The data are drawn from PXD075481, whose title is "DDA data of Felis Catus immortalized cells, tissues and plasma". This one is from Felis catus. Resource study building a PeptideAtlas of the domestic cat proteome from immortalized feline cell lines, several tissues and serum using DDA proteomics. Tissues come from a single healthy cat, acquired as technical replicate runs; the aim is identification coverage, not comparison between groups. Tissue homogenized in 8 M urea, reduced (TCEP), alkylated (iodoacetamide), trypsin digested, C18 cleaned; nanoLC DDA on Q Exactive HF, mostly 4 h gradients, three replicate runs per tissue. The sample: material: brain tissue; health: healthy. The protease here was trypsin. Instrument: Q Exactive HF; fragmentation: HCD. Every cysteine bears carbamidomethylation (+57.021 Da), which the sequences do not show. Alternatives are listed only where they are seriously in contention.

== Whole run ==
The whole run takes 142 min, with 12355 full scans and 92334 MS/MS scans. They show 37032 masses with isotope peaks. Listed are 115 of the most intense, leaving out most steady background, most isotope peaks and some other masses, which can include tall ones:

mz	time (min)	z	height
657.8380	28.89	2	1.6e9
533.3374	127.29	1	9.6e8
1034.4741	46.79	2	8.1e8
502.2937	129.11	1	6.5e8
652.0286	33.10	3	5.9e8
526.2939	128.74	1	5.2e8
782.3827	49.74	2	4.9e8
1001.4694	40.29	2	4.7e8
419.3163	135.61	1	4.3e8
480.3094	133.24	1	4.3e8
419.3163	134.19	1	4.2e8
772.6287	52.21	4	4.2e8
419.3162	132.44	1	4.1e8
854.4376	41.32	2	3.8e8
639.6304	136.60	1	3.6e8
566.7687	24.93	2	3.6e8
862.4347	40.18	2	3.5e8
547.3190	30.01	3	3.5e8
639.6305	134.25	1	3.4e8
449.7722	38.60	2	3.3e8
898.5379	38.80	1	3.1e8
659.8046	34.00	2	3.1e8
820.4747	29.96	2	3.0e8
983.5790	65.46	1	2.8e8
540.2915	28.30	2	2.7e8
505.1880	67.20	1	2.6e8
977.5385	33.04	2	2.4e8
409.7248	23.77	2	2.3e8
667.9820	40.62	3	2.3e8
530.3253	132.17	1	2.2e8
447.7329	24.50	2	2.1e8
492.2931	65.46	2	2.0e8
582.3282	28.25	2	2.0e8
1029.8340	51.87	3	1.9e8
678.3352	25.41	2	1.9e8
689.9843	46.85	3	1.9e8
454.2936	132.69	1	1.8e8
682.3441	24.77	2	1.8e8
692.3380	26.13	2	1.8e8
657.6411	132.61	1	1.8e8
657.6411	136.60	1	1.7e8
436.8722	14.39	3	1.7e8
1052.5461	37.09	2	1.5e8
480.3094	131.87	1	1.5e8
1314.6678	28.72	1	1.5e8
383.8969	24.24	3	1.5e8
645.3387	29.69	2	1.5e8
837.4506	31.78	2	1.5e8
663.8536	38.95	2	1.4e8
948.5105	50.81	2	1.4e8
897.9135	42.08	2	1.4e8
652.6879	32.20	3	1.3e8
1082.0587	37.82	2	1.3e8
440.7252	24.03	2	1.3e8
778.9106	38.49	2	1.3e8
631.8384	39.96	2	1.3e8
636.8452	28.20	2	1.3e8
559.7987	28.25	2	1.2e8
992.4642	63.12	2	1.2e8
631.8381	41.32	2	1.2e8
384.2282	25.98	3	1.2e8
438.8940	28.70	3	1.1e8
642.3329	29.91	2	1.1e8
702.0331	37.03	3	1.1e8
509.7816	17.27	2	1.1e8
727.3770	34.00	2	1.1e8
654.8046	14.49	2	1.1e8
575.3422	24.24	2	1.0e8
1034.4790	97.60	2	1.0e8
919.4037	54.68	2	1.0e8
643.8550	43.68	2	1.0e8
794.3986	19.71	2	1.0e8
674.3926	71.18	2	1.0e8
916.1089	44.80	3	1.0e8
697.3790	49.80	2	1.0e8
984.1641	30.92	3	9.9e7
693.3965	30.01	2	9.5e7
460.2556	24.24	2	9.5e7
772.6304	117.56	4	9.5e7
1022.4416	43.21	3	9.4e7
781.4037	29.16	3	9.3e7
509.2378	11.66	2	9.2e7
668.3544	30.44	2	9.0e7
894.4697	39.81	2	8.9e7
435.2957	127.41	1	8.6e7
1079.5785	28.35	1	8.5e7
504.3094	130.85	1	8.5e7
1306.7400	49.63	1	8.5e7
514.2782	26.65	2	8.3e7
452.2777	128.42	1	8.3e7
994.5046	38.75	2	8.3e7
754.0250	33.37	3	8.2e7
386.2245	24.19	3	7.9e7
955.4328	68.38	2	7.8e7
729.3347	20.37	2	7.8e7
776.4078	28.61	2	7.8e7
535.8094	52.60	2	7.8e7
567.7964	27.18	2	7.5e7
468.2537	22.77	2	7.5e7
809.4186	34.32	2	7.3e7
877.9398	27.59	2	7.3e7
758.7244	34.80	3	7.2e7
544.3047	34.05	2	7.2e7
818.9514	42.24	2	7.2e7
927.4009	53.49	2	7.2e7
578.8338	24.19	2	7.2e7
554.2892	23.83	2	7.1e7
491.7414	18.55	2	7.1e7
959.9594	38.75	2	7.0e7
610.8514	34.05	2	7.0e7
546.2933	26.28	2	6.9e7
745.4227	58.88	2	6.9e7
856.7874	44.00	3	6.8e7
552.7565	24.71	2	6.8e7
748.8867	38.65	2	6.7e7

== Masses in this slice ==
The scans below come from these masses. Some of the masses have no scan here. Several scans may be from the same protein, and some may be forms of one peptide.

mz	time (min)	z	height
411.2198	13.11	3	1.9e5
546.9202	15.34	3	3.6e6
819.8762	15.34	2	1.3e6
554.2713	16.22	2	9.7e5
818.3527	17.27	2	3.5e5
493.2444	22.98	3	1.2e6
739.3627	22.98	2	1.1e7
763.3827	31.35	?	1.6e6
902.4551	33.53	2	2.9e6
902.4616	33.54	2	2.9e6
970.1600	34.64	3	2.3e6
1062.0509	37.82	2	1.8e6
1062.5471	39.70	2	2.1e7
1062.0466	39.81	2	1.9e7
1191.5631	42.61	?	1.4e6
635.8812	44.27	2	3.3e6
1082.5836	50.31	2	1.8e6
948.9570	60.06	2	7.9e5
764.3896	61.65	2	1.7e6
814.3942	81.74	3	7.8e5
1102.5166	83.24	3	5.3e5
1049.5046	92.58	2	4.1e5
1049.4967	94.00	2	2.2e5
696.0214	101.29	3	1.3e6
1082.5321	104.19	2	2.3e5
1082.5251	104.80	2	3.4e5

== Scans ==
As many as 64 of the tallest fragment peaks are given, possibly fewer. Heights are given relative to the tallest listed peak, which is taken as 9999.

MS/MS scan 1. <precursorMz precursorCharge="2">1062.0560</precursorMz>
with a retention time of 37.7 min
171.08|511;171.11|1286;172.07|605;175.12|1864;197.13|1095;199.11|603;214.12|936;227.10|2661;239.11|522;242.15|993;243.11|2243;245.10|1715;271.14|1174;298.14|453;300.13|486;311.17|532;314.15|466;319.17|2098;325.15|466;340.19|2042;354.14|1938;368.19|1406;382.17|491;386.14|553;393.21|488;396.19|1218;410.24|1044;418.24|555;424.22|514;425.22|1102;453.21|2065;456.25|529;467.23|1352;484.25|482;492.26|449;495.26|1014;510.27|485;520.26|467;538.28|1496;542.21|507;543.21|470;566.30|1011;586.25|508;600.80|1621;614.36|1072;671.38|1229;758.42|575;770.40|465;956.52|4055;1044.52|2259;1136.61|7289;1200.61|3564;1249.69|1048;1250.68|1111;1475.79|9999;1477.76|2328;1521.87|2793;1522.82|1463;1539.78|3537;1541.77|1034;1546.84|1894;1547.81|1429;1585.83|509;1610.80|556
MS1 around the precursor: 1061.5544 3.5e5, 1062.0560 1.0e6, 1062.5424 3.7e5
Putative peptide: GIVN[+0.9840]GAAPELPM[+15.9949]PTSGPVVGSR 0.70; or GIVNGAAPELPM[+15.9949]PTSGPVVGSR picked at isotope +1 0.15
The extra dalton could be deamidation or an isotope peak.
Fragment ions (first sequence): 171.11 b2, 175.12 y1, 298.14 APE internal, 319.17 y3, 340.19 PEL internal, 418.24 y4, 424.22 b5-H2O, 495.26 b6-H2O, 566.30 b7-H2O, 600.80 y12^2, 614.36 y6, 671.38 y7, 758.42 y8, 770.40 y15^2, 956.52 y10, 1136.61 y12-CH4SO, 1200.61 y12, 1249.69 y13-CH4SO, 1475.79 y15-CH4SO, 1539.78 y15, 1610.80 y16

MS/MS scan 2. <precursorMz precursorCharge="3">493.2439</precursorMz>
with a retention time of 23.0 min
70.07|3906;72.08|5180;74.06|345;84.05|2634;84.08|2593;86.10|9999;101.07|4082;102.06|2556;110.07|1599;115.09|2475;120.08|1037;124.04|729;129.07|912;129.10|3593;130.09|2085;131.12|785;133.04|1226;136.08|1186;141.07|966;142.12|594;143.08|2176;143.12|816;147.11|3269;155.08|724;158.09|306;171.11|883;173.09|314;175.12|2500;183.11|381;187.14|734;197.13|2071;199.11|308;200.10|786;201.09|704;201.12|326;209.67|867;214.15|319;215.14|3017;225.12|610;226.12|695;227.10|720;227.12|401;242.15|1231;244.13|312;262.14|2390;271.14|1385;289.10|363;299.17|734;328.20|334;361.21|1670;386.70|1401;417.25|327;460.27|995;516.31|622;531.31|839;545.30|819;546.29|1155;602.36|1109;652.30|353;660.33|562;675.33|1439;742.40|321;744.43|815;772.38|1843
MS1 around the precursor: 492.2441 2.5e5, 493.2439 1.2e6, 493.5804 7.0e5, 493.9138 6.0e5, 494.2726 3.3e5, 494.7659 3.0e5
Putative peptide: AAQLCGAGM[+15.9949]AAVVDK 0.99
Fragment ions: 72.08 immonium V, 74.06 y1^2, 84.05 immonium Q-NH3, 84.08 immonium K-NH3, 86.10 immonium L/I, 101.07 immonium Q, 115.09 a2, 129.10 y1-H2O, 130.09 y1-NH3, 133.04 immonium C(cam), 143.08 b2, 147.11 y1, 242.15 AAV internal, 244.13 y2-H2O, 262.14 y2, 271.14 b3, 289.10 CGA internal, 361.21 y3, 460.27 y4, 531.31 y5, 602.36 y6

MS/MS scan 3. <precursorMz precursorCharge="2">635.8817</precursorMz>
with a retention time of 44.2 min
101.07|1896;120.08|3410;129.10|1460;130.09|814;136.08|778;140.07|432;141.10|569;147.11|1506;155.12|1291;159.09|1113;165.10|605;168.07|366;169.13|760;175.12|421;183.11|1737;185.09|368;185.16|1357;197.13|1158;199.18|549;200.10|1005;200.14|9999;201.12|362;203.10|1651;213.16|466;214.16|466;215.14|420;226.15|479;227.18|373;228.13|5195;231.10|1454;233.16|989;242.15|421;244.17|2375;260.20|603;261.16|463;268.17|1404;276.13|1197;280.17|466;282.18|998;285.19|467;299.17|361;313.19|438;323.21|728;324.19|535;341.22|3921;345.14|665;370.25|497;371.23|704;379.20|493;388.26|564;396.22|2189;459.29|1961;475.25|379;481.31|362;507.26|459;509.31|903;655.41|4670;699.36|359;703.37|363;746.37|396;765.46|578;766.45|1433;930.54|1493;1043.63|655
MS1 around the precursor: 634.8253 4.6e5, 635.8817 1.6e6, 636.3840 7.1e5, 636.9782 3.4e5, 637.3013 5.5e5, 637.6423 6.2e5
Putative peptide: NLLFQPVAQLK 0.99
Fragment ions: 101.07 immonium Q, 120.08 immonium F, 129.10 y1-H2O, 130.09 y1-NH3, 147.11 y1, 169.13 PV-CO internal, 197.13 PV internal, 199.18 LL-CO internal, 200.10 AQ internal, 200.14 a2, 214.16 QL-CO internal, 227.18 LL internal, 228.13 b2, 233.16 LF-CO internal, 242.15 QL internal, 260.20 y2, 261.16 LF internal, 268.17 PVA internal, 276.13 FQ internal, 299.17 VAQ internal, 313.19 AQL internal, 323.21 b3-H2O, 324.19 b3-NH3, 341.22 b3, 370.25 y3-H2O, 371.23 y3-NH3, 388.26 y3, 396.22 QPVA internal, 459.29 y4, 509.31 PVAQL internal, 655.41 y6, 766.45 y7-NH3, 930.54 y8, 1043.63 y9

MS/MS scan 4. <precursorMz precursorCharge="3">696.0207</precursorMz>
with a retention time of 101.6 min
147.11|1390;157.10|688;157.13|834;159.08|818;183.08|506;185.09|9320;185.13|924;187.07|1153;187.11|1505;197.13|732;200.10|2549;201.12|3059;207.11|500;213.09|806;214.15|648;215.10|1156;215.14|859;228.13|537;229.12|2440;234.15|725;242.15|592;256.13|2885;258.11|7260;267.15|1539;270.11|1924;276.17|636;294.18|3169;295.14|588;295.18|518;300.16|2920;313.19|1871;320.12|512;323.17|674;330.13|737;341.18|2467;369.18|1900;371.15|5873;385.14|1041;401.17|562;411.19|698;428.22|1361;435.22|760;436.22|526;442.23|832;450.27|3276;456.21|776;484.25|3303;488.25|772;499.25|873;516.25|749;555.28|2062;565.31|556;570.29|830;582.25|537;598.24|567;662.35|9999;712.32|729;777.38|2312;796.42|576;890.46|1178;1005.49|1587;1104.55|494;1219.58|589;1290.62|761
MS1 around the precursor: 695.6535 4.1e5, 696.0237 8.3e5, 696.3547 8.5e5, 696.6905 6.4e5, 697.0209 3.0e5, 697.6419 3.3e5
Putative peptide: [+42.0106]-AAADLAQIADVDIDPDGVFK 0.99
Fragment ions: 147.11 y1, 157.10 a2, 157.13 LA-CO internal, 159.08 AD-CO internal, 185.09 b2, 185.13 LA internal, 187.07 AD internal, 187.11 DV-CO internal, 197.13 y3^2, 200.10 AQ internal, 201.12 DL-CO internal, 213.09 DP internal, 214.15 QI-CO internal, 215.10 DV internal, 228.13 a3, 229.12 DL internal, 242.15 QI internal, 256.13 b3, 258.11 AAD internal, 270.11 PDG internal, 276.17 y2-H2O, 294.18 y2, 300.16 ADL internal, 313.19 LAQ internal, 330.13 DVD internal, 369.18 PDGV internal, 371.15 b4, 385.14 DPDG internal, 401.17 ADVD internal, 428.22 DLAQ internal, 450.27 y4, 516.25 PDGVF internal, 555.28 b6, 662.35 y6, 777.38 y7, 796.42 b8, 890.46 y8, 1005.49 y9, 1104.55 y10, 1219.58 y11, 1290.62 y12

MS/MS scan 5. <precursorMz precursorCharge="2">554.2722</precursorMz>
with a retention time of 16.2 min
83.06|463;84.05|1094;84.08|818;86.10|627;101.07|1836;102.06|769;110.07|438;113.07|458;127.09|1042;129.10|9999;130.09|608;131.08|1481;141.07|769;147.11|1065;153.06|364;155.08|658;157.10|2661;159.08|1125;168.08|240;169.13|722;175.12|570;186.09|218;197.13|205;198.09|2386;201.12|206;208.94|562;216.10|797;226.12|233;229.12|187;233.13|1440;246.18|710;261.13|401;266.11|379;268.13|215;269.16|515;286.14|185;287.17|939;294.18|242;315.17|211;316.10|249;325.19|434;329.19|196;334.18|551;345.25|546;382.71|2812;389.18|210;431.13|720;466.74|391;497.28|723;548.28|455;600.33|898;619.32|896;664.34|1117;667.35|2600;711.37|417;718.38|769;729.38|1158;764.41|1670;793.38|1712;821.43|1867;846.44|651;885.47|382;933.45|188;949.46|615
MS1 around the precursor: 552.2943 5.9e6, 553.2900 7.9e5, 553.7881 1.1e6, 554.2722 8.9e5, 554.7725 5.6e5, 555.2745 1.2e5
Putative peptide: ASGVEGM[+15.9949]DVVK 0.99
Fragment ions: 84.05 immonium E-H2O, 84.08 immonium K-NH3, 102.06 immonium E, 129.10 y1-H2O, 130.09 y1-NH3, 131.08 a2, 141.07 b2-H2O, 147.11 y1, 159.08 b2, 198.09 b3-H2O, 216.10 b3, 246.18 y2, 268.13 GVE-H2O internal, 286.14 GVE internal, 287.17 a4, 315.17 b4, 345.25 y3, 600.33 y6-CH4SO, 664.34 y6, 729.38 y7-CH4SO, 793.38 y7, 885.47 y9-CH4SO, 949.46 y9

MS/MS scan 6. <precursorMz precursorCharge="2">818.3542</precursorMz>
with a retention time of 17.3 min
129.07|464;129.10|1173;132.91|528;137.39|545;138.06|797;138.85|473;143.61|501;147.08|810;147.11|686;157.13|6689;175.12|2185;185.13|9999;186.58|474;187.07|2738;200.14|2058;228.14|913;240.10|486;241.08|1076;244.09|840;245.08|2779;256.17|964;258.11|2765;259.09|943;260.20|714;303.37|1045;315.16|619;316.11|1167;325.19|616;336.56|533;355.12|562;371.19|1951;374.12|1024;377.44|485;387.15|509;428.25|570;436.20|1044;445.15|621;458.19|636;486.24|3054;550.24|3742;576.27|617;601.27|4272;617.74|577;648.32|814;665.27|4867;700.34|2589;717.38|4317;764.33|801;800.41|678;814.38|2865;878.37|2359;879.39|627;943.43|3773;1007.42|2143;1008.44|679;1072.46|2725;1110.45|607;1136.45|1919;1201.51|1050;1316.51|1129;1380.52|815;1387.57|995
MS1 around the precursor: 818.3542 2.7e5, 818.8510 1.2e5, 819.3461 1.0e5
Putative peptide: LAADEEENVDNNM[+15.9949]R 0.99
Fragment ions: 157.13 a2, 175.12 y1, 185.13 b2, 256.17 b3, 258.11 AAD internal, 316.11 ADE internal, 371.19 b4, 374.12 DEE internal, 436.20 y3, 458.19 ENVD internal, 486.24 y4-CH4SO, 550.24 y4, 601.27 y5-CH4SO, 665.27 y5, 700.34 y6-CH4SO, 764.33 y6, 814.38 y7-CH4SO, 878.37 y7, 943.43 y8-CH4SO, 1007.42 y8, 1136.45 y9, 1201.51 y10-CH4SO, 1380.52 y11, 1387.57 y12-CH4SO

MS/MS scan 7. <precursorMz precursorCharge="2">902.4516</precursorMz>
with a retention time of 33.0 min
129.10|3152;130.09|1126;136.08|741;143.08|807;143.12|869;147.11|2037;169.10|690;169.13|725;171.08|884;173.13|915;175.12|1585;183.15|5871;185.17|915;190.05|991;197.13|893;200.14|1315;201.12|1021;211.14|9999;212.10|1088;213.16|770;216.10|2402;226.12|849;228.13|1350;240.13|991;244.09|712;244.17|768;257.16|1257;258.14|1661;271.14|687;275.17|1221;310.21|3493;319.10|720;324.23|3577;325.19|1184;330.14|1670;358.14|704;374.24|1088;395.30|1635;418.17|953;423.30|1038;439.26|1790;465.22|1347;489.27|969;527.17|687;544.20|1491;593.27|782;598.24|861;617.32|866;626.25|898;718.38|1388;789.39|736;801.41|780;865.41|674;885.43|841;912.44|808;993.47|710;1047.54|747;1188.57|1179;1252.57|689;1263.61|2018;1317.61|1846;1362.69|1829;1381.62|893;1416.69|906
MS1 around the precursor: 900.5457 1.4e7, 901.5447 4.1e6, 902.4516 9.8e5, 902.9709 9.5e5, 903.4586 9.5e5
Putative peptide: LPLVECVQM[+15.9949]TQDVQK 0.99
Fragment ions: 129.10 y1-H2O, 130.09 y1-NH3, 147.11 y1, 183.15 a2, 211.14 b2, 257.16 y2-H2O, 258.14 y2-NH3, 275.17 y2, 310.21 PLV internal, 324.23 b3, 374.24 y3, 395.30 a4, 423.30 b4, 439.26 PLVE internal, 489.27 y4, 617.32 y5, 718.38 y6, 801.41 y7-CH4SO, 865.41 y7, 993.47 y8, 1188.57 y10-CH4SO, 1252.57 y10, 1317.61 y11-CH4SO, 1381.62 y11
Probable co-eluting peptide: SQNIVTDSSSLNAEAIR [z=2] - 175.12 y1, 216.10 b2, 330.14 b3, 1047.54 y10, 1263.61 y12, 1362.69 y13

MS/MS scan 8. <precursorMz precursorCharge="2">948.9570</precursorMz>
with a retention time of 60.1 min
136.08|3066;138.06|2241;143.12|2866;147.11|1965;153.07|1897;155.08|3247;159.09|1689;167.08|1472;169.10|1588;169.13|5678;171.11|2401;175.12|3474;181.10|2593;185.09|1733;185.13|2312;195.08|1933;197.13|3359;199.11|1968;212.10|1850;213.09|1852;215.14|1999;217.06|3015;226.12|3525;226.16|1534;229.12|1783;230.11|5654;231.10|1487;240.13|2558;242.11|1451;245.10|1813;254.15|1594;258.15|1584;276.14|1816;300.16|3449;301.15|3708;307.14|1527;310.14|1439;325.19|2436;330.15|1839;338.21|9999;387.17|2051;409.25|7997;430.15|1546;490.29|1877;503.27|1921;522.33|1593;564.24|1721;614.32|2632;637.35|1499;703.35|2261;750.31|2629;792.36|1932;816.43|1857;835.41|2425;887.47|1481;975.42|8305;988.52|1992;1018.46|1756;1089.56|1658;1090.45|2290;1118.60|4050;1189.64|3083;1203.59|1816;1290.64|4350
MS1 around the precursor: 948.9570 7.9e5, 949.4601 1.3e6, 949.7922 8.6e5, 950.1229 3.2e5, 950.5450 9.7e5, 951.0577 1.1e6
Putative peptide: [-17.0265]-QLLALDAVDPQGEEQCK 0.99
Fragment ions: 147.11 y1, 197.13 a2, 300.16 ALD internal, 307.14 y2, 338.21 b3, 409.25 b4, 522.33 b5, 564.24 y4, 637.35 b6, 750.31 y6, 975.42 y8, 1090.45 y9
Probable co-eluting peptide: TQAASWSDPTEETGPVAGILDTETLEK [z=3] - 230.11 b2, 301.15 b3, 490.29 y4, 835.41 y7, 1118.60 y10, 1189.64 y11

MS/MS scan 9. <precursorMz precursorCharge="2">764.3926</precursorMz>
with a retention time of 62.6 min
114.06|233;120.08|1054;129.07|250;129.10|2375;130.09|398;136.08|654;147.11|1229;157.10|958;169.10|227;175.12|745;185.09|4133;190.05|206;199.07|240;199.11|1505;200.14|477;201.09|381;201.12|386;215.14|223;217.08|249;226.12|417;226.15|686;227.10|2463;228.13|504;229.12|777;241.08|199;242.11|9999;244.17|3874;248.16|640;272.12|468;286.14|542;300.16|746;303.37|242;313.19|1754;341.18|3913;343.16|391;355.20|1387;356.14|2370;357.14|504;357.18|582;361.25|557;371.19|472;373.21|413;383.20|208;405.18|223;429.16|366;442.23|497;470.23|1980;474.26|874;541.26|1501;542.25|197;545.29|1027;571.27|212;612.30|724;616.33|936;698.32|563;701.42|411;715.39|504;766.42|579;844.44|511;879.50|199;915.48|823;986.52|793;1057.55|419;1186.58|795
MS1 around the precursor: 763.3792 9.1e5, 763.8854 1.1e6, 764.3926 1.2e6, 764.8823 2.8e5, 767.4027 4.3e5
Putative peptide: no reliable match

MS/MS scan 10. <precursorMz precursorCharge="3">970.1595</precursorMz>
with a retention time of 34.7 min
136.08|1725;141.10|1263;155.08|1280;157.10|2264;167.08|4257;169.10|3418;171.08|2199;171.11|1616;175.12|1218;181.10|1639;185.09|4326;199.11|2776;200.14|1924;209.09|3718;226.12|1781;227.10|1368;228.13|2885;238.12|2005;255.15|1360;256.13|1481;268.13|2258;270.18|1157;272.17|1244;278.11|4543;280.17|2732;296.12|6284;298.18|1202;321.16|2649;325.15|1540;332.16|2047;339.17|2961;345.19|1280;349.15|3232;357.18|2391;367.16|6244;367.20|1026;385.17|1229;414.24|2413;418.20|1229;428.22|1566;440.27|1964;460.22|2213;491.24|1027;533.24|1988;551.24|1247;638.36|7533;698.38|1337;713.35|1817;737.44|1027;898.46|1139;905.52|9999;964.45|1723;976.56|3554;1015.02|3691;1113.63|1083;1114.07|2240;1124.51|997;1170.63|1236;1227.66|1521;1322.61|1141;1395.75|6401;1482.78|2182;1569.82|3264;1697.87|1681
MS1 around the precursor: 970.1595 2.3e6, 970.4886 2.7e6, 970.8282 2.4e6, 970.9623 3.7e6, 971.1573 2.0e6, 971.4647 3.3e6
Putative peptide: EPSAPSIPTPAYQSSPAGGHAPAVPTPAPR 0.99
Fragment ions: 136.08 immonium Y, 141.10 AP-CO internal, 157.10 PS-CO internal, 167.08 PS-H2O internal, 169.10 AP internal, 171.11 AV internal, 175.12 y1, 185.09 PS internal, 199.11 a2, 209.09 b2-H2O, 226.12 PAG internal, 227.10 b2, 238.12 PSA-H2O internal, 255.15 y2-NH3, 256.13 PSA internal, 272.17 y2, 280.17 PSI-H2O internal, 296.12 b3-H2O, 298.18 PSI internal, 332.16 PAY internal, 357.18 a4, 367.16 b4-H2O, 367.20 PTPA internal, 385.17 b4, 440.27 y4, 460.22 PAYQ internal, 491.24 PAGGHA internal, 551.24 b6-H2O, 638.36 y6, 698.38 y15^2, 737.44 y7, 905.52 y9, 976.56 y10, 1015.02 y21^2, 1114.07 y23^2, 1170.63 y12, 1227.66 y13, 1395.75 y15, 1482.78 y16, 1569.82 y17, 1697.87 y18

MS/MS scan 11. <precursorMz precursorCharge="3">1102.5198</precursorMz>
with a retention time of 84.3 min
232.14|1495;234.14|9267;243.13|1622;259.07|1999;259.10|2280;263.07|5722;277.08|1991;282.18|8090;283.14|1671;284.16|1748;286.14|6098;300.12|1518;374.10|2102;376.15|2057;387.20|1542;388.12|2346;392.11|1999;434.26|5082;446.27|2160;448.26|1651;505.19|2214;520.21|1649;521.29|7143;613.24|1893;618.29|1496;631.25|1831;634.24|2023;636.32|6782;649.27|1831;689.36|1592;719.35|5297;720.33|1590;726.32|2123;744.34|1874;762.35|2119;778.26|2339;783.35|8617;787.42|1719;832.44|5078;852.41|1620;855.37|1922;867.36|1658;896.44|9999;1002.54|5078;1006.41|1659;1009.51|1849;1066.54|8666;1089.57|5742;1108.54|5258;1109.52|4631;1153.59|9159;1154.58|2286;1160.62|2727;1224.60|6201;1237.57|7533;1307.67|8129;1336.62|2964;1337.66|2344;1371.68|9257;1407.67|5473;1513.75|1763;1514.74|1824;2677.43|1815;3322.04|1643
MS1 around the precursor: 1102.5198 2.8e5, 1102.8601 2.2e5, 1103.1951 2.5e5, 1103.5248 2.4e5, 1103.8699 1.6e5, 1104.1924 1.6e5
Putative peptide: TTTSEELEDM[+15.9949]LESGNPAIFASGIIM[+15.9949]DSSISK 0.90
Fragment ions: 234.14 y2, 243.13 EL internal, 259.10 SGN internal, 263.07 DM[+15.9949] internal, 282.18 PAI internal, 283.14 NPA internal, 286.14 b3-H2O, 374.10 EDM[+15.9949]-H2O internal, 376.15 DM[+15.9949]L internal, 392.11 EDM[+15.9949] internal, 434.26 y4, 505.19 LEDM[+15.9949] internal, 521.29 y5, 631.25 b6-H2O, 636.32 y6, 649.27 b6, 719.35 y7-CH4SO, 744.34 b7-H2O, 762.35 b7, 783.35 y7, 832.44 y8-CH4SO, 896.44 y8, 1002.54 y10-CH4SO, 1006.41 b9, 1009.51 y9, 1066.54 y10, 1089.57 y11-CH4SO, 1153.59 y11, 1160.62 y12-CH4SO, 1224.60 y12, 1371.68 y13

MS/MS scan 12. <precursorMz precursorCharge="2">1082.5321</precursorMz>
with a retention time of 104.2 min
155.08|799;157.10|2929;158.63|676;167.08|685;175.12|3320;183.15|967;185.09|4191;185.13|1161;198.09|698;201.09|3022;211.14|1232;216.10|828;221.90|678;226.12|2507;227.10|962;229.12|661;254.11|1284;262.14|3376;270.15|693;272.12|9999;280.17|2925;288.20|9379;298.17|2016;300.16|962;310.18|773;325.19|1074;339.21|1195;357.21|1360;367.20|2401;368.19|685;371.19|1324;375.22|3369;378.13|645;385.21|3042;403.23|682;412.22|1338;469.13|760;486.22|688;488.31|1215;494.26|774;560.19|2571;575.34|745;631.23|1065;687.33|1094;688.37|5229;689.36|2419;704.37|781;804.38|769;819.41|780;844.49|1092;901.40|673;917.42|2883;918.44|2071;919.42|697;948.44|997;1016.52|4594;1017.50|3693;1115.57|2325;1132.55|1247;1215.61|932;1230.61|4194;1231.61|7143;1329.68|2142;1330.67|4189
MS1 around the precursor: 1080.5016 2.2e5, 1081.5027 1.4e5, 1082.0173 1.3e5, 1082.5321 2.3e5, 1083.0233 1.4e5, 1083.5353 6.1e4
Putative peptide: SPLNTEELM[+15.9949]AIEDESILDK picked at isotope +1 0.98
Fragment ions: 157.10 a2, 167.08 b2-H2O, 185.09 b2, 262.14 y2, 280.17 b3-H2O, 298.17 b3, 325.19 PLN internal, 357.21 y3-H2O, 375.22 y3, 412.22 b4, 488.31 y4, 575.34 y5, 704.37 y6, 819.41 y7, 948.44 y8, 1115.57 y10-NH3, 1132.55 y10, 1215.61 b11

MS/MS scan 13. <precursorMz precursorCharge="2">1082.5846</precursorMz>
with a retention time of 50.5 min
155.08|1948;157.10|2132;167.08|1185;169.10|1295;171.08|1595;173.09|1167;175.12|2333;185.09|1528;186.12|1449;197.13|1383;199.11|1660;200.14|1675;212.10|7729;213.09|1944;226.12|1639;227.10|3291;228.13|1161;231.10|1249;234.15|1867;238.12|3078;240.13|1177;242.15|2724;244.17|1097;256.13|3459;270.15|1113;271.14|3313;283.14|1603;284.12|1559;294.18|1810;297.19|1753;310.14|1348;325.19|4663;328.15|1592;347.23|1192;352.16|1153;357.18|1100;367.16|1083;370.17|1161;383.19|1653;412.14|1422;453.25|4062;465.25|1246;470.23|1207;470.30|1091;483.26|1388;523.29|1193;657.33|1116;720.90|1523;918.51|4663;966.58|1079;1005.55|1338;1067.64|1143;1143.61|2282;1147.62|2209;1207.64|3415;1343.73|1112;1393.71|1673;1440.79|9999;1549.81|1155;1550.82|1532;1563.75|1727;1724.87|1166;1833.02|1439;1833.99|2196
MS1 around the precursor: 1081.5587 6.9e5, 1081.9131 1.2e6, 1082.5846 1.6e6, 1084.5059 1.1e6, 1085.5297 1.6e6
Putative peptide: SAPNIQLPPVAASPGQTLQFK 0.85; or none of these 0.15
Fragment ions: 228.13 a3, 238.12 b3-H2O, 242.15 VAA internal, 256.13 b3, 283.14 APN internal, 294.18 y2, 325.19 PNI internal, 352.16 b4-H2O, 370.17 b4, 453.25 PNIQ internal, 465.25 b5-H2O, 483.26 b5, 720.90 y14^2, 918.51 b9, 1005.55 y9, 1147.62 y11, 1343.73 b14, 1440.79 y14

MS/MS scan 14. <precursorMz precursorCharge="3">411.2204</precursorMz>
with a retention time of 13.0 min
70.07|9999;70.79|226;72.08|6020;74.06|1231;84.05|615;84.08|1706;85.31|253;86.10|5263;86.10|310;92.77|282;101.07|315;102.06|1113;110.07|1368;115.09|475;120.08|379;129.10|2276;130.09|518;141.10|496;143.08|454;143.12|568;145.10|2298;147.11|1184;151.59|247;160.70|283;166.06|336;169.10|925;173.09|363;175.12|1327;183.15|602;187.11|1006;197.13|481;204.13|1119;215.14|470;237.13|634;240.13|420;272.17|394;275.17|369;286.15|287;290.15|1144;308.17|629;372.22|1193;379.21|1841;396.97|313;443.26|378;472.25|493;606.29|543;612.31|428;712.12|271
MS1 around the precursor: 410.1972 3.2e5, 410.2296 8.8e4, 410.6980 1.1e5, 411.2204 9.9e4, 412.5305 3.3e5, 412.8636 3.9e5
Putative peptide: VHAAPPSEAPAGK 0.99
Fragment ions: 70.07 immonium P, 72.08 immonium V, 74.06 y1^2, 84.05 immonium E-H2O, 84.08 immonium K-NH3, 102.06 immonium E, 110.07 immonium H, 115.09 AA-CO internal, 129.10 y1-H2O, 130.09 y1-NH3, 141.10 AP-CO internal, 143.08 AA internal, 147.11 y1, 169.10 AP internal, 187.11 y2-NH3, 204.13 y2, 237.13 b2, 240.13 AAP internal, 275.17 y3, 308.17 b3, 372.22 y4, 379.21 b4

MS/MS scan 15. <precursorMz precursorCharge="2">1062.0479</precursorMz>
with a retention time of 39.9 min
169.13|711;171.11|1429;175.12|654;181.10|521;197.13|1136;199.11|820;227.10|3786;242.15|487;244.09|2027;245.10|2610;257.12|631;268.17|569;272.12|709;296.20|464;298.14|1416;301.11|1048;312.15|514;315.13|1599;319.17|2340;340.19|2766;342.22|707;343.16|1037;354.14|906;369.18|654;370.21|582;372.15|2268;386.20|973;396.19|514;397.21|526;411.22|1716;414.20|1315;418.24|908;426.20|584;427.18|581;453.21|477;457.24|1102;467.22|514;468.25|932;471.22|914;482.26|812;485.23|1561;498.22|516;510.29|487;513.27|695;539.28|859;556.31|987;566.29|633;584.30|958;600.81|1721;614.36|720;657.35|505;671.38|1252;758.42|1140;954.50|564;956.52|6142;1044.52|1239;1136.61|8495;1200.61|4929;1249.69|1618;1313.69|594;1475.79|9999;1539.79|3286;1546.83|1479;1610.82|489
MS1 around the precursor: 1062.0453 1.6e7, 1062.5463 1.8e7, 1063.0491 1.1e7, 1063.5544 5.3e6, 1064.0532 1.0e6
Putative peptide: GIVN[+0.9840]GAAPELPM[+15.9949]PTSGPVVGSR 0.85; or GIVN[+0.9840]GAAPELP[+15.9949]MPTSGPVVGSR 0.10
The peaks do not settle the modification site.
Fragment ions (first sequence): 171.11 b2, 175.12 y1, 244.09 N[+0.9840]GA internal, 272.12 VN[+0.9840]G internal, 296.20 PVV internal, 298.14 APE internal, 315.13 N[+0.9840]GAA internal, 319.17 y3, 340.19 PEL internal, 343.16 VN[+0.9840]GA internal, 369.18 AAPE internal, 411.22 APEL internal, 418.24 y4, 513.27 b6, 539.28 PTSGPV internal, 556.31 a7, 566.29 b7-H2O, 584.30 b7, 600.81 y12^2, 614.36 y6, 657.35 y13^2, 671.38 y7, 758.42 y8, 956.52 y10, 1136.61 y12-CH4SO, 1200.61 y12, 1249.69 y13-CH4SO, 1313.69 y13, 1475.79 y15-CH4SO, 1539.79 y15, 1546.83 y16-CH4SO, 1610.82 y16

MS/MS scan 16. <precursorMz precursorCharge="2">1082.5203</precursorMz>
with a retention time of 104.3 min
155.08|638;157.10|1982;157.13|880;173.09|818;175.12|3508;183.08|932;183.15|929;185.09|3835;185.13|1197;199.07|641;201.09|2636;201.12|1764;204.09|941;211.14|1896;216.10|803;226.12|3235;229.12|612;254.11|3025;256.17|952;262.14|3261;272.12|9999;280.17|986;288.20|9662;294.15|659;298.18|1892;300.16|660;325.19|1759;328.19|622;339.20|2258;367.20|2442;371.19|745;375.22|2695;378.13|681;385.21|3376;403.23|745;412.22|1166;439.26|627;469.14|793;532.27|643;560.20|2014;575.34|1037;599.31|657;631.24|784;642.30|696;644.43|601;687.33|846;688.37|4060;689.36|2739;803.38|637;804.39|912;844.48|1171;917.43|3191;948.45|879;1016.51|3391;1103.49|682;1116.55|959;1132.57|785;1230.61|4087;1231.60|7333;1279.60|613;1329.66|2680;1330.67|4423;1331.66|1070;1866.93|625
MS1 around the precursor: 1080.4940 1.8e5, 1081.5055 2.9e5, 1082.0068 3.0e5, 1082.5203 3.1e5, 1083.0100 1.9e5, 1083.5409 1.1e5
Putative peptide: SPLNTEELM[+15.9949]AIEDESILDK picked at isotope +1 0.80; or SPLN[+0.9840]TEELM[+15.9949]AIEDESILDK 0.15
The extra dalton could be deamidation or an isotope peak.
Fragment ions (first sequence): 157.10 a2, 185.09 b2, 262.14 y2, 280.17 b3-H2O, 298.18 b3, 375.22 y3, 412.22 b4, 575.34 y5, 948.45 y8, 1132.57 y10, 1279.60 y11

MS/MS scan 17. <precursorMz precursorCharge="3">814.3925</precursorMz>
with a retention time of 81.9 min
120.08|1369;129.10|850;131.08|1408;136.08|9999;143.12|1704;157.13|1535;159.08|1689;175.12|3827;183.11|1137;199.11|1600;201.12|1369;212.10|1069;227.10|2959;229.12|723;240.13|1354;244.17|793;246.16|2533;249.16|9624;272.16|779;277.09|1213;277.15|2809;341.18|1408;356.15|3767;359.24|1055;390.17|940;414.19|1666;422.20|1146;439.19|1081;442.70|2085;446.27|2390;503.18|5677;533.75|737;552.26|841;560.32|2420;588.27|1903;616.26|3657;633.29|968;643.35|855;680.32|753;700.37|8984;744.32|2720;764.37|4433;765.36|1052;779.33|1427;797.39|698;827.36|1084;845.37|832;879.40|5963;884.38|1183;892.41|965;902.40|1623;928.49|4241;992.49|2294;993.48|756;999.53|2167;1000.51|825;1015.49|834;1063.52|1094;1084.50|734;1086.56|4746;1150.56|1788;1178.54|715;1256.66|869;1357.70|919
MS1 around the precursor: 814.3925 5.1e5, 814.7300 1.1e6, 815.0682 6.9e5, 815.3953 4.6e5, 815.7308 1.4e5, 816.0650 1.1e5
Putative peptide: IYPEEM[+15.9949]IQTGISAIDGM[+15.9949]NSIAR 0.99
Fragment ions: 136.08 immonium Y, 175.12 y1, 246.16 y2, 249.16 a2, 272.16 TGI internal, 277.15 b2, 356.15 PEE internal, 359.24 y3, 390.17 EM[+15.9949]I internal, 446.27 y4, 503.18 PEEM[+15.9949] internal, 560.32 y5, 616.26 PEEM[+15.9949]I internal, 643.35 y6-CH4SO, 700.37 y7-CH4SO, 744.32 PEEM[+15.9949]IQ internal, 764.37 y7, 779.33 b6, 879.40 y8, 892.41 b7, 928.49 y9-CH4SO, 992.49 y9, 999.53 y10-CH4SO, 1063.52 y10, 1086.56 y11-CH4SO, 1150.56 y11, 1178.54 b10, 1256.66 y13-CH4SO, 1357.70 y14-CH4SO

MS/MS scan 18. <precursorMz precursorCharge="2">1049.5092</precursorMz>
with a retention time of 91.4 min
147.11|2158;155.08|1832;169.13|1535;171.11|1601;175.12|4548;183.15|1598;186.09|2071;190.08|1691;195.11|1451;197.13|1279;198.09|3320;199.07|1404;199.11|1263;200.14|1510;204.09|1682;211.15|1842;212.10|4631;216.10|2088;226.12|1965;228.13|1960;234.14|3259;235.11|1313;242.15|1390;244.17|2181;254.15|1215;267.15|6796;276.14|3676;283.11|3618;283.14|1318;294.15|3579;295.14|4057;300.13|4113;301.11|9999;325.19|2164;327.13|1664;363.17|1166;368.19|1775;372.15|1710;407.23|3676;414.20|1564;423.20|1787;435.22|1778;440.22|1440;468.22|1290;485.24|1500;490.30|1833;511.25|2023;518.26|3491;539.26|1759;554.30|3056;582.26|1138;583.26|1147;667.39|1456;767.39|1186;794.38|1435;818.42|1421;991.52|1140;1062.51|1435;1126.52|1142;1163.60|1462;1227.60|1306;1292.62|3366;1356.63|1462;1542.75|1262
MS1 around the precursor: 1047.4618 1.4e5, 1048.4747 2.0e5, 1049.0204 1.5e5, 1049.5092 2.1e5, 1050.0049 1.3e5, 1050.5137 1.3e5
Putative peptide: N[+0.9840]GQLAASVETAGDSELFLM[+15.9949]K 0.90; or NGQ[+0.9840]LAASVETAGDSELFLM[+15.9949]K 0.05
The peaks do not settle the modification site.
Fragment ions (first sequence): 147.11 y1, 283.11 b3-H2O, 294.15 y2, 301.11 b3, 407.23 y3, 414.20 b4, 468.22 b5-NH3, 485.24 b5, 490.30 y4-CH4SO, 554.30 y4, 667.39 y5, 1163.60 y11-CH4SO, 1227.60 y11, 1356.63 y12, 1542.75 y14

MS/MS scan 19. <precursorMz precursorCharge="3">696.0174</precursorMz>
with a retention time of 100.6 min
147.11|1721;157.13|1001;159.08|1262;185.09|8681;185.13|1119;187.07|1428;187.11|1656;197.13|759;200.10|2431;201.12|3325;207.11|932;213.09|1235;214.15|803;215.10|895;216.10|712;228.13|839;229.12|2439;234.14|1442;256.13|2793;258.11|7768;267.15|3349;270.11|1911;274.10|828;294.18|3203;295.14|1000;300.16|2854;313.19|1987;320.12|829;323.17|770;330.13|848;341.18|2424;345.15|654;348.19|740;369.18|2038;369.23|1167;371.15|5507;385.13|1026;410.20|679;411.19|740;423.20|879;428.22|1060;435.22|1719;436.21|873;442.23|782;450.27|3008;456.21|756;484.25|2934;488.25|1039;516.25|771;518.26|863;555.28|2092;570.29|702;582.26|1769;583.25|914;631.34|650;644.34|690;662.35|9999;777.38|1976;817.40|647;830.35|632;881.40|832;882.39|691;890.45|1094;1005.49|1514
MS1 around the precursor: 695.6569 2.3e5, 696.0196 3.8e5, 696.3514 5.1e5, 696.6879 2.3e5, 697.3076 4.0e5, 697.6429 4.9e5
Same precursor as scan 4. The peaks in common include that scan's b6, y1, y2, y3^2, y4, y6, y7 and y9.
Putative peptide: [+42.0106]-AAADLAQIADVDIDPDGVFK 0.99
Fragment ions: 147.11 y1, 157.13 LA-CO internal, 159.08 AD-CO internal, 185.09 b2, 185.13 LA internal, 187.07 AD internal, 187.11 DV-CO internal, 197.13 y3^2, 200.10 AQ internal, 201.12 DL-CO internal, 213.09 DP internal, 215.10 DV internal, 228.13 a3, 229.12 DL internal, 256.13 b3, 258.11 AAD internal, 270.11 PDG internal, 294.18 y2, 300.16 ADL internal, 313.19 LAQ internal, 330.13 DVD internal, 369.18 PDGV internal, 371.15 b4, 385.13 DPDG internal, 428.22 DLAQ internal, 450.27 y4, 516.25 PDGVF internal, 555.28 b6, 644.34 y6-H2O, 662.35 y6, 777.38 y7, 1005.49 y9

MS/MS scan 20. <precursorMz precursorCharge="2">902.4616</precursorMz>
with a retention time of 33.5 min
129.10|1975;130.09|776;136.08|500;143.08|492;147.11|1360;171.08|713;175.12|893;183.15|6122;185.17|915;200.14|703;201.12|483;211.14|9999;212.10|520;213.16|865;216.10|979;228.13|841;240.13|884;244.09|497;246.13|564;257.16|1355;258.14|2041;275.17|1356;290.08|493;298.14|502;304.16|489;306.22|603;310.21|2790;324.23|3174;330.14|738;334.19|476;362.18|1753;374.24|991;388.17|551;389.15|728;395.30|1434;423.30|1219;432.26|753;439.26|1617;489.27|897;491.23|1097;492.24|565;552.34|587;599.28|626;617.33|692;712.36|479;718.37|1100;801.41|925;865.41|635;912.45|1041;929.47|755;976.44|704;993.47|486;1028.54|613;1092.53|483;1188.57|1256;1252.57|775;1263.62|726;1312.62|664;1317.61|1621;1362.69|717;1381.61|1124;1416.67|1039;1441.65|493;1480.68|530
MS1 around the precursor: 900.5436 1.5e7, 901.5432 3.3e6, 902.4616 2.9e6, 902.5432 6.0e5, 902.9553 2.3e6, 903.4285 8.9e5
The same precursor as scan 7. Recurring here: scan 7's y3, y4, y5, y6, y7, y8, y10 and y11.
Putative peptide: LPLVECVQM[+15.9949]TQDVQK 0.99
Fragment ions: 129.10 y1-H2O, 130.09 y1-NH3, 147.11 y1, 183.15 a2, 185.17 LV-CO internal, 200.14 VQ-CO internal, 211.14 b2, 213.16 LV internal, 216.10 QD-CO internal, 228.13 VQ internal, 244.09 QD internal, 257.16 y2-H2O, 258.14 y2-NH3, 275.17 y2, 290.08 EC internal, 306.22 b3-H2O, 310.21 PLV internal, 324.23 b3, 374.24 y3, 388.17 CVQ internal, 389.15 VEC internal, 395.30 a4, 423.30 b4, 439.26 PLVE internal, 489.27 y4, 552.34 b5, 617.33 y5, 712.36 b6, 718.37 y6, 801.41 y7-CH4SO, 865.41 y7, 929.47 y8-CH4SO, 976.44 y8-NH3, 993.47 y8, 1028.54 y9-CH4SO, 1092.53 y9, 1188.57 y10-CH4SO, 1252.57 y10, 1317.61 y11-CH4SO, 1381.61 y11, 1416.67 y12-CH4SO, 1480.68 y12

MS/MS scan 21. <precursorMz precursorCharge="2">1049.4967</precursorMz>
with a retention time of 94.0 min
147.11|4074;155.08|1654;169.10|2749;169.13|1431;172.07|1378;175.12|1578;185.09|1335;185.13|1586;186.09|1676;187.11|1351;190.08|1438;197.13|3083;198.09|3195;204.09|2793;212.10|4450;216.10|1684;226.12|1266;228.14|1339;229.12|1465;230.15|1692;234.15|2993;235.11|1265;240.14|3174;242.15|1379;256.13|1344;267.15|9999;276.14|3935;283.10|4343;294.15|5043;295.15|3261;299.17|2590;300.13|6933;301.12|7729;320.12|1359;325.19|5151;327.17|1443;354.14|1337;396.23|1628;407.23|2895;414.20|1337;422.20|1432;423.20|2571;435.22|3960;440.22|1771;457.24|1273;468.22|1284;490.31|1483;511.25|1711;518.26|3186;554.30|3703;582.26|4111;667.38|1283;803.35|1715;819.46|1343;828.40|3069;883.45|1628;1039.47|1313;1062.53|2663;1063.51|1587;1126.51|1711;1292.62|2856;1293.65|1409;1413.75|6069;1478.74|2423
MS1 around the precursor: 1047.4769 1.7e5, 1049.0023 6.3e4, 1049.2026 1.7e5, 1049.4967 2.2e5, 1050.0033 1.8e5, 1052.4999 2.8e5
Same precursor as scan 18, but 3 min later. Recurring here: scan 18's b3, b4, y1, y2, y3, y4 and y5.
Putative peptide: N[+0.9840]GQLAASVETAGDSELFLM[+15.9949]K 0.65; or NGQ[+0.9840]LAASVETAGDSELFLM[+15.9949]K 0.20; or none of these 0.15
The peaks do not settle the modification site.
Fragment ions (first sequence): 147.11 y1, 230.15 y2-CH4SO, 276.14 y2-H2O, 283.10 b3-H2O, 294.15 y2, 299.17 GQL internal, 301.12 b3, 407.23 y3, 414.20 b4, 468.22 b5-NH3, 490.31 y4-CH4SO, 554.30 y4, 667.38 y5, 819.46 y7-CH4SO, 883.45 y7, 1478.74 y14-CH4SO

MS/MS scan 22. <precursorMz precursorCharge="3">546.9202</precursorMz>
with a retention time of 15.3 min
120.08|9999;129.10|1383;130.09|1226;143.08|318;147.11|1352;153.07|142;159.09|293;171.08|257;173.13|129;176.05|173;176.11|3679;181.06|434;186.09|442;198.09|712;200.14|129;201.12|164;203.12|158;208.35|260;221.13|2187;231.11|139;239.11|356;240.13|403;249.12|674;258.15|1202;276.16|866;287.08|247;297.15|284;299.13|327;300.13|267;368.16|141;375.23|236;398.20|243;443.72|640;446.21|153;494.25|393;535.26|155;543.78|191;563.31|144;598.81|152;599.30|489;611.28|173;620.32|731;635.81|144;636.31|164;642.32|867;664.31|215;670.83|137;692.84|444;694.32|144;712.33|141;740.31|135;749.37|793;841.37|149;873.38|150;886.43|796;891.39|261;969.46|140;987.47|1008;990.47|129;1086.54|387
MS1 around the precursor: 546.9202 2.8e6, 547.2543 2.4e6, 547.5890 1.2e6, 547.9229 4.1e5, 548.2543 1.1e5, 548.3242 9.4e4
Putative peptide: YTCQVTHEGSTVEK 0.99
Fragment ions: 129.10 y1-H2O, 130.09 y1-NH3, 147.11 y1, 258.15 y2-H2O, 276.16 y2, 368.16 THE internal, 375.23 y3, 443.72 y8^2, 535.26 y10-NH3^2, 543.78 y10^2, 563.31 y5, 598.81 y11-H2O^2, 599.30 y11-NH3^2, 620.32 y6, 749.37 y7, 886.43 y8, 969.46 y9-H2O, 987.47 y9, 1086.54 y10

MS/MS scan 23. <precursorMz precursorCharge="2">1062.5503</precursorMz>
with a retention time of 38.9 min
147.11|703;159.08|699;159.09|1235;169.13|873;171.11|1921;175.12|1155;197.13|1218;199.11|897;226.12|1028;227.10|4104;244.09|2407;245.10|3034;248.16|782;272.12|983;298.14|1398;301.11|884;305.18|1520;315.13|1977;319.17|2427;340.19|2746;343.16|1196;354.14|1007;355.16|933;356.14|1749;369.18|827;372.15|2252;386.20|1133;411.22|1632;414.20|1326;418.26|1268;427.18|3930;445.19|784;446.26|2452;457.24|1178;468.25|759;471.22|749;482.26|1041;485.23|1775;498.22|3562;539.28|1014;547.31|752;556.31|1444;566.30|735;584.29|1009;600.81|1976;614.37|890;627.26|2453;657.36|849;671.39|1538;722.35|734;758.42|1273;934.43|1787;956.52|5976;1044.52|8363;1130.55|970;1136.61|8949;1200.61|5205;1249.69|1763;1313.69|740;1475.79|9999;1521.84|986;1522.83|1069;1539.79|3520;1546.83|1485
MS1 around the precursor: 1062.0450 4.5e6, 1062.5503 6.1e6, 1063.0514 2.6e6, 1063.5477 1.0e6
Putative peptide: GIVN[+0.9840]GAAPELPM[+15.9949]PTSGPVVGSR picked at isotope +1 0.90
Fragment ions: 171.11 b2, 175.12 y1, 244.09 N[+0.9840]GA internal, 272.12 VN[+0.9840]G internal, 298.14 APE internal, 315.13 N[+0.9840]GAA internal, 319.17 y3, 340.19 PEL internal, 343.16 VN[+0.9840]GA internal, 369.18 AAPE internal, 411.22 APEL internal, 539.28 PTSGPV internal, 566.30 b7-H2O, 600.81 y12^2, 614.37 y6, 671.39 y7, 758.42 y8, 956.52 y10, 1136.61 y12-CH4SO, 1200.61 y12, 1249.69 y13-CH4SO, 1313.69 y13, 1475.79 y15-CH4SO, 1539.79 y15, 1546.83 y16-CH4SO

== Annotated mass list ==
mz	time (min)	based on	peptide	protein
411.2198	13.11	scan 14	VHAAPPSEAPAGK	PHPT1
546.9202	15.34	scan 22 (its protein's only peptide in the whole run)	YTCQVTHEGSTVEK	IgG lambda chain constant region (A0A291NH60) (rests on one peptide)
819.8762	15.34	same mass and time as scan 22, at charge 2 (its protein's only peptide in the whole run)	YTCQVTHEGSTVEK	IgG lambda chain constant region (A0A291NH60) (rests on one peptide)
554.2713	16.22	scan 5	ASGVEGM[+15.9949]DVVK	HK1
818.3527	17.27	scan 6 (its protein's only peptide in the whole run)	LAADEEENVDNNM[+15.9949]R	TFRC (rests on one peptide)
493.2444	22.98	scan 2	AAQLCGAGM[+15.9949]AAVVDK	HK1
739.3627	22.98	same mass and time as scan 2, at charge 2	AAQLCGAGM[+15.9949]AAVVDK	HK1
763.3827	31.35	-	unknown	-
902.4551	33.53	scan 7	LPLVECVQM[+15.9949]TQDVQK	PFKP
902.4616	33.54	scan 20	LPLVECVQM[+15.9949]TQDVQK	PFKP
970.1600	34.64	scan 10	EPSAPSIPTPAYQSSPAGGHAPAVPTPAPR	PDCD6IP
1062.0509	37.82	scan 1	GIVN[+0.9840]GAAPELPM[+15.9949]PTSGPVVGSR (uncertain)	PGM1
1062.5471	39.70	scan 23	GIVN[+0.9840]GAAPELPM[+15.9949]PTSGPVVGSR picked at isotope +1	PGM1
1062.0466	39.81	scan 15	GIVN[+0.9840]GAAPELPM[+15.9949]PTSGPVVGSR (site uncertain)	PGM1
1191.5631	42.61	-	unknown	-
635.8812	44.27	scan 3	NLLFQPVAQLK	PFKP
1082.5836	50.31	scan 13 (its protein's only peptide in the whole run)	SAPNIQLPPVAASPGQTLQFK	NHLRC2 (rests on one peptide)
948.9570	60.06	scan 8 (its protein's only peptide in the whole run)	[-17.0265]-QLLALDAVDPQGEEQCK	BAG5 (rests on one peptide)
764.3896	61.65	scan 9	unknown	-
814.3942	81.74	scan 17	IYPEEM[+15.9949]IQTGISAIDGM[+15.9949]NSIAR	PGM1
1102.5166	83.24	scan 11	TTTSEELEDM[+15.9949]LESGNPAIFASGIIM[+15.9949]DSSISK	STX1A
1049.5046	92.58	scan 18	N[+0.9840]GQLAASVETAGDSELFLM[+15.9949]K (site uncertain)	FSCN1
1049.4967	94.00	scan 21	N[+0.9840]GQLAASVETAGDSELFLM[+15.9949]K (site uncertain)	FSCN1
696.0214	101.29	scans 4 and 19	[+42.0106]-AAADLAQIADVDIDPDGVFK	PHPT1
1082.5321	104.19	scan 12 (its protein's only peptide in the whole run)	SPLNTEELM[+15.9949]AIEDESILDK picked at isotope +1	SMTN (rests on one peptide)
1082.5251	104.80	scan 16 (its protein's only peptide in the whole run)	SPLNTEELM[+15.9949]AIEDESILDK picked at isotope +1 (uncertain)	SMTN (rests on one peptide)

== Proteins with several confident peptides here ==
- Scans 1, 15, 17 and 23: 2 peptides of V-type proton ATPase subunit B, brain isoform (PGM1, A0ABI7ZMF7). These scans cover residues 149-170 and 322-343 of its 669 residues.
- Scans 2 and 5: 2 peptides of hexokinase (HK1, A0ABI7Y7U3). These scans cover residues 316-326 and 969-983 of its 1056 residues.
- Scans 3, 7 and 20: 2 peptides of ATP-dependent 6-phosphofructokinase (PFKP, A0ABI7YTJ9). These scans cover residues 487-501 and 909-919 of its 973 residues.
- Scans 4, 14 and 19: 2 peptides of 14 kDa phosphohistidine phosphatase (PHPT1, A0ABI8AJE9). These scans cover residues 2-21 and 27-39 of its 134 residues.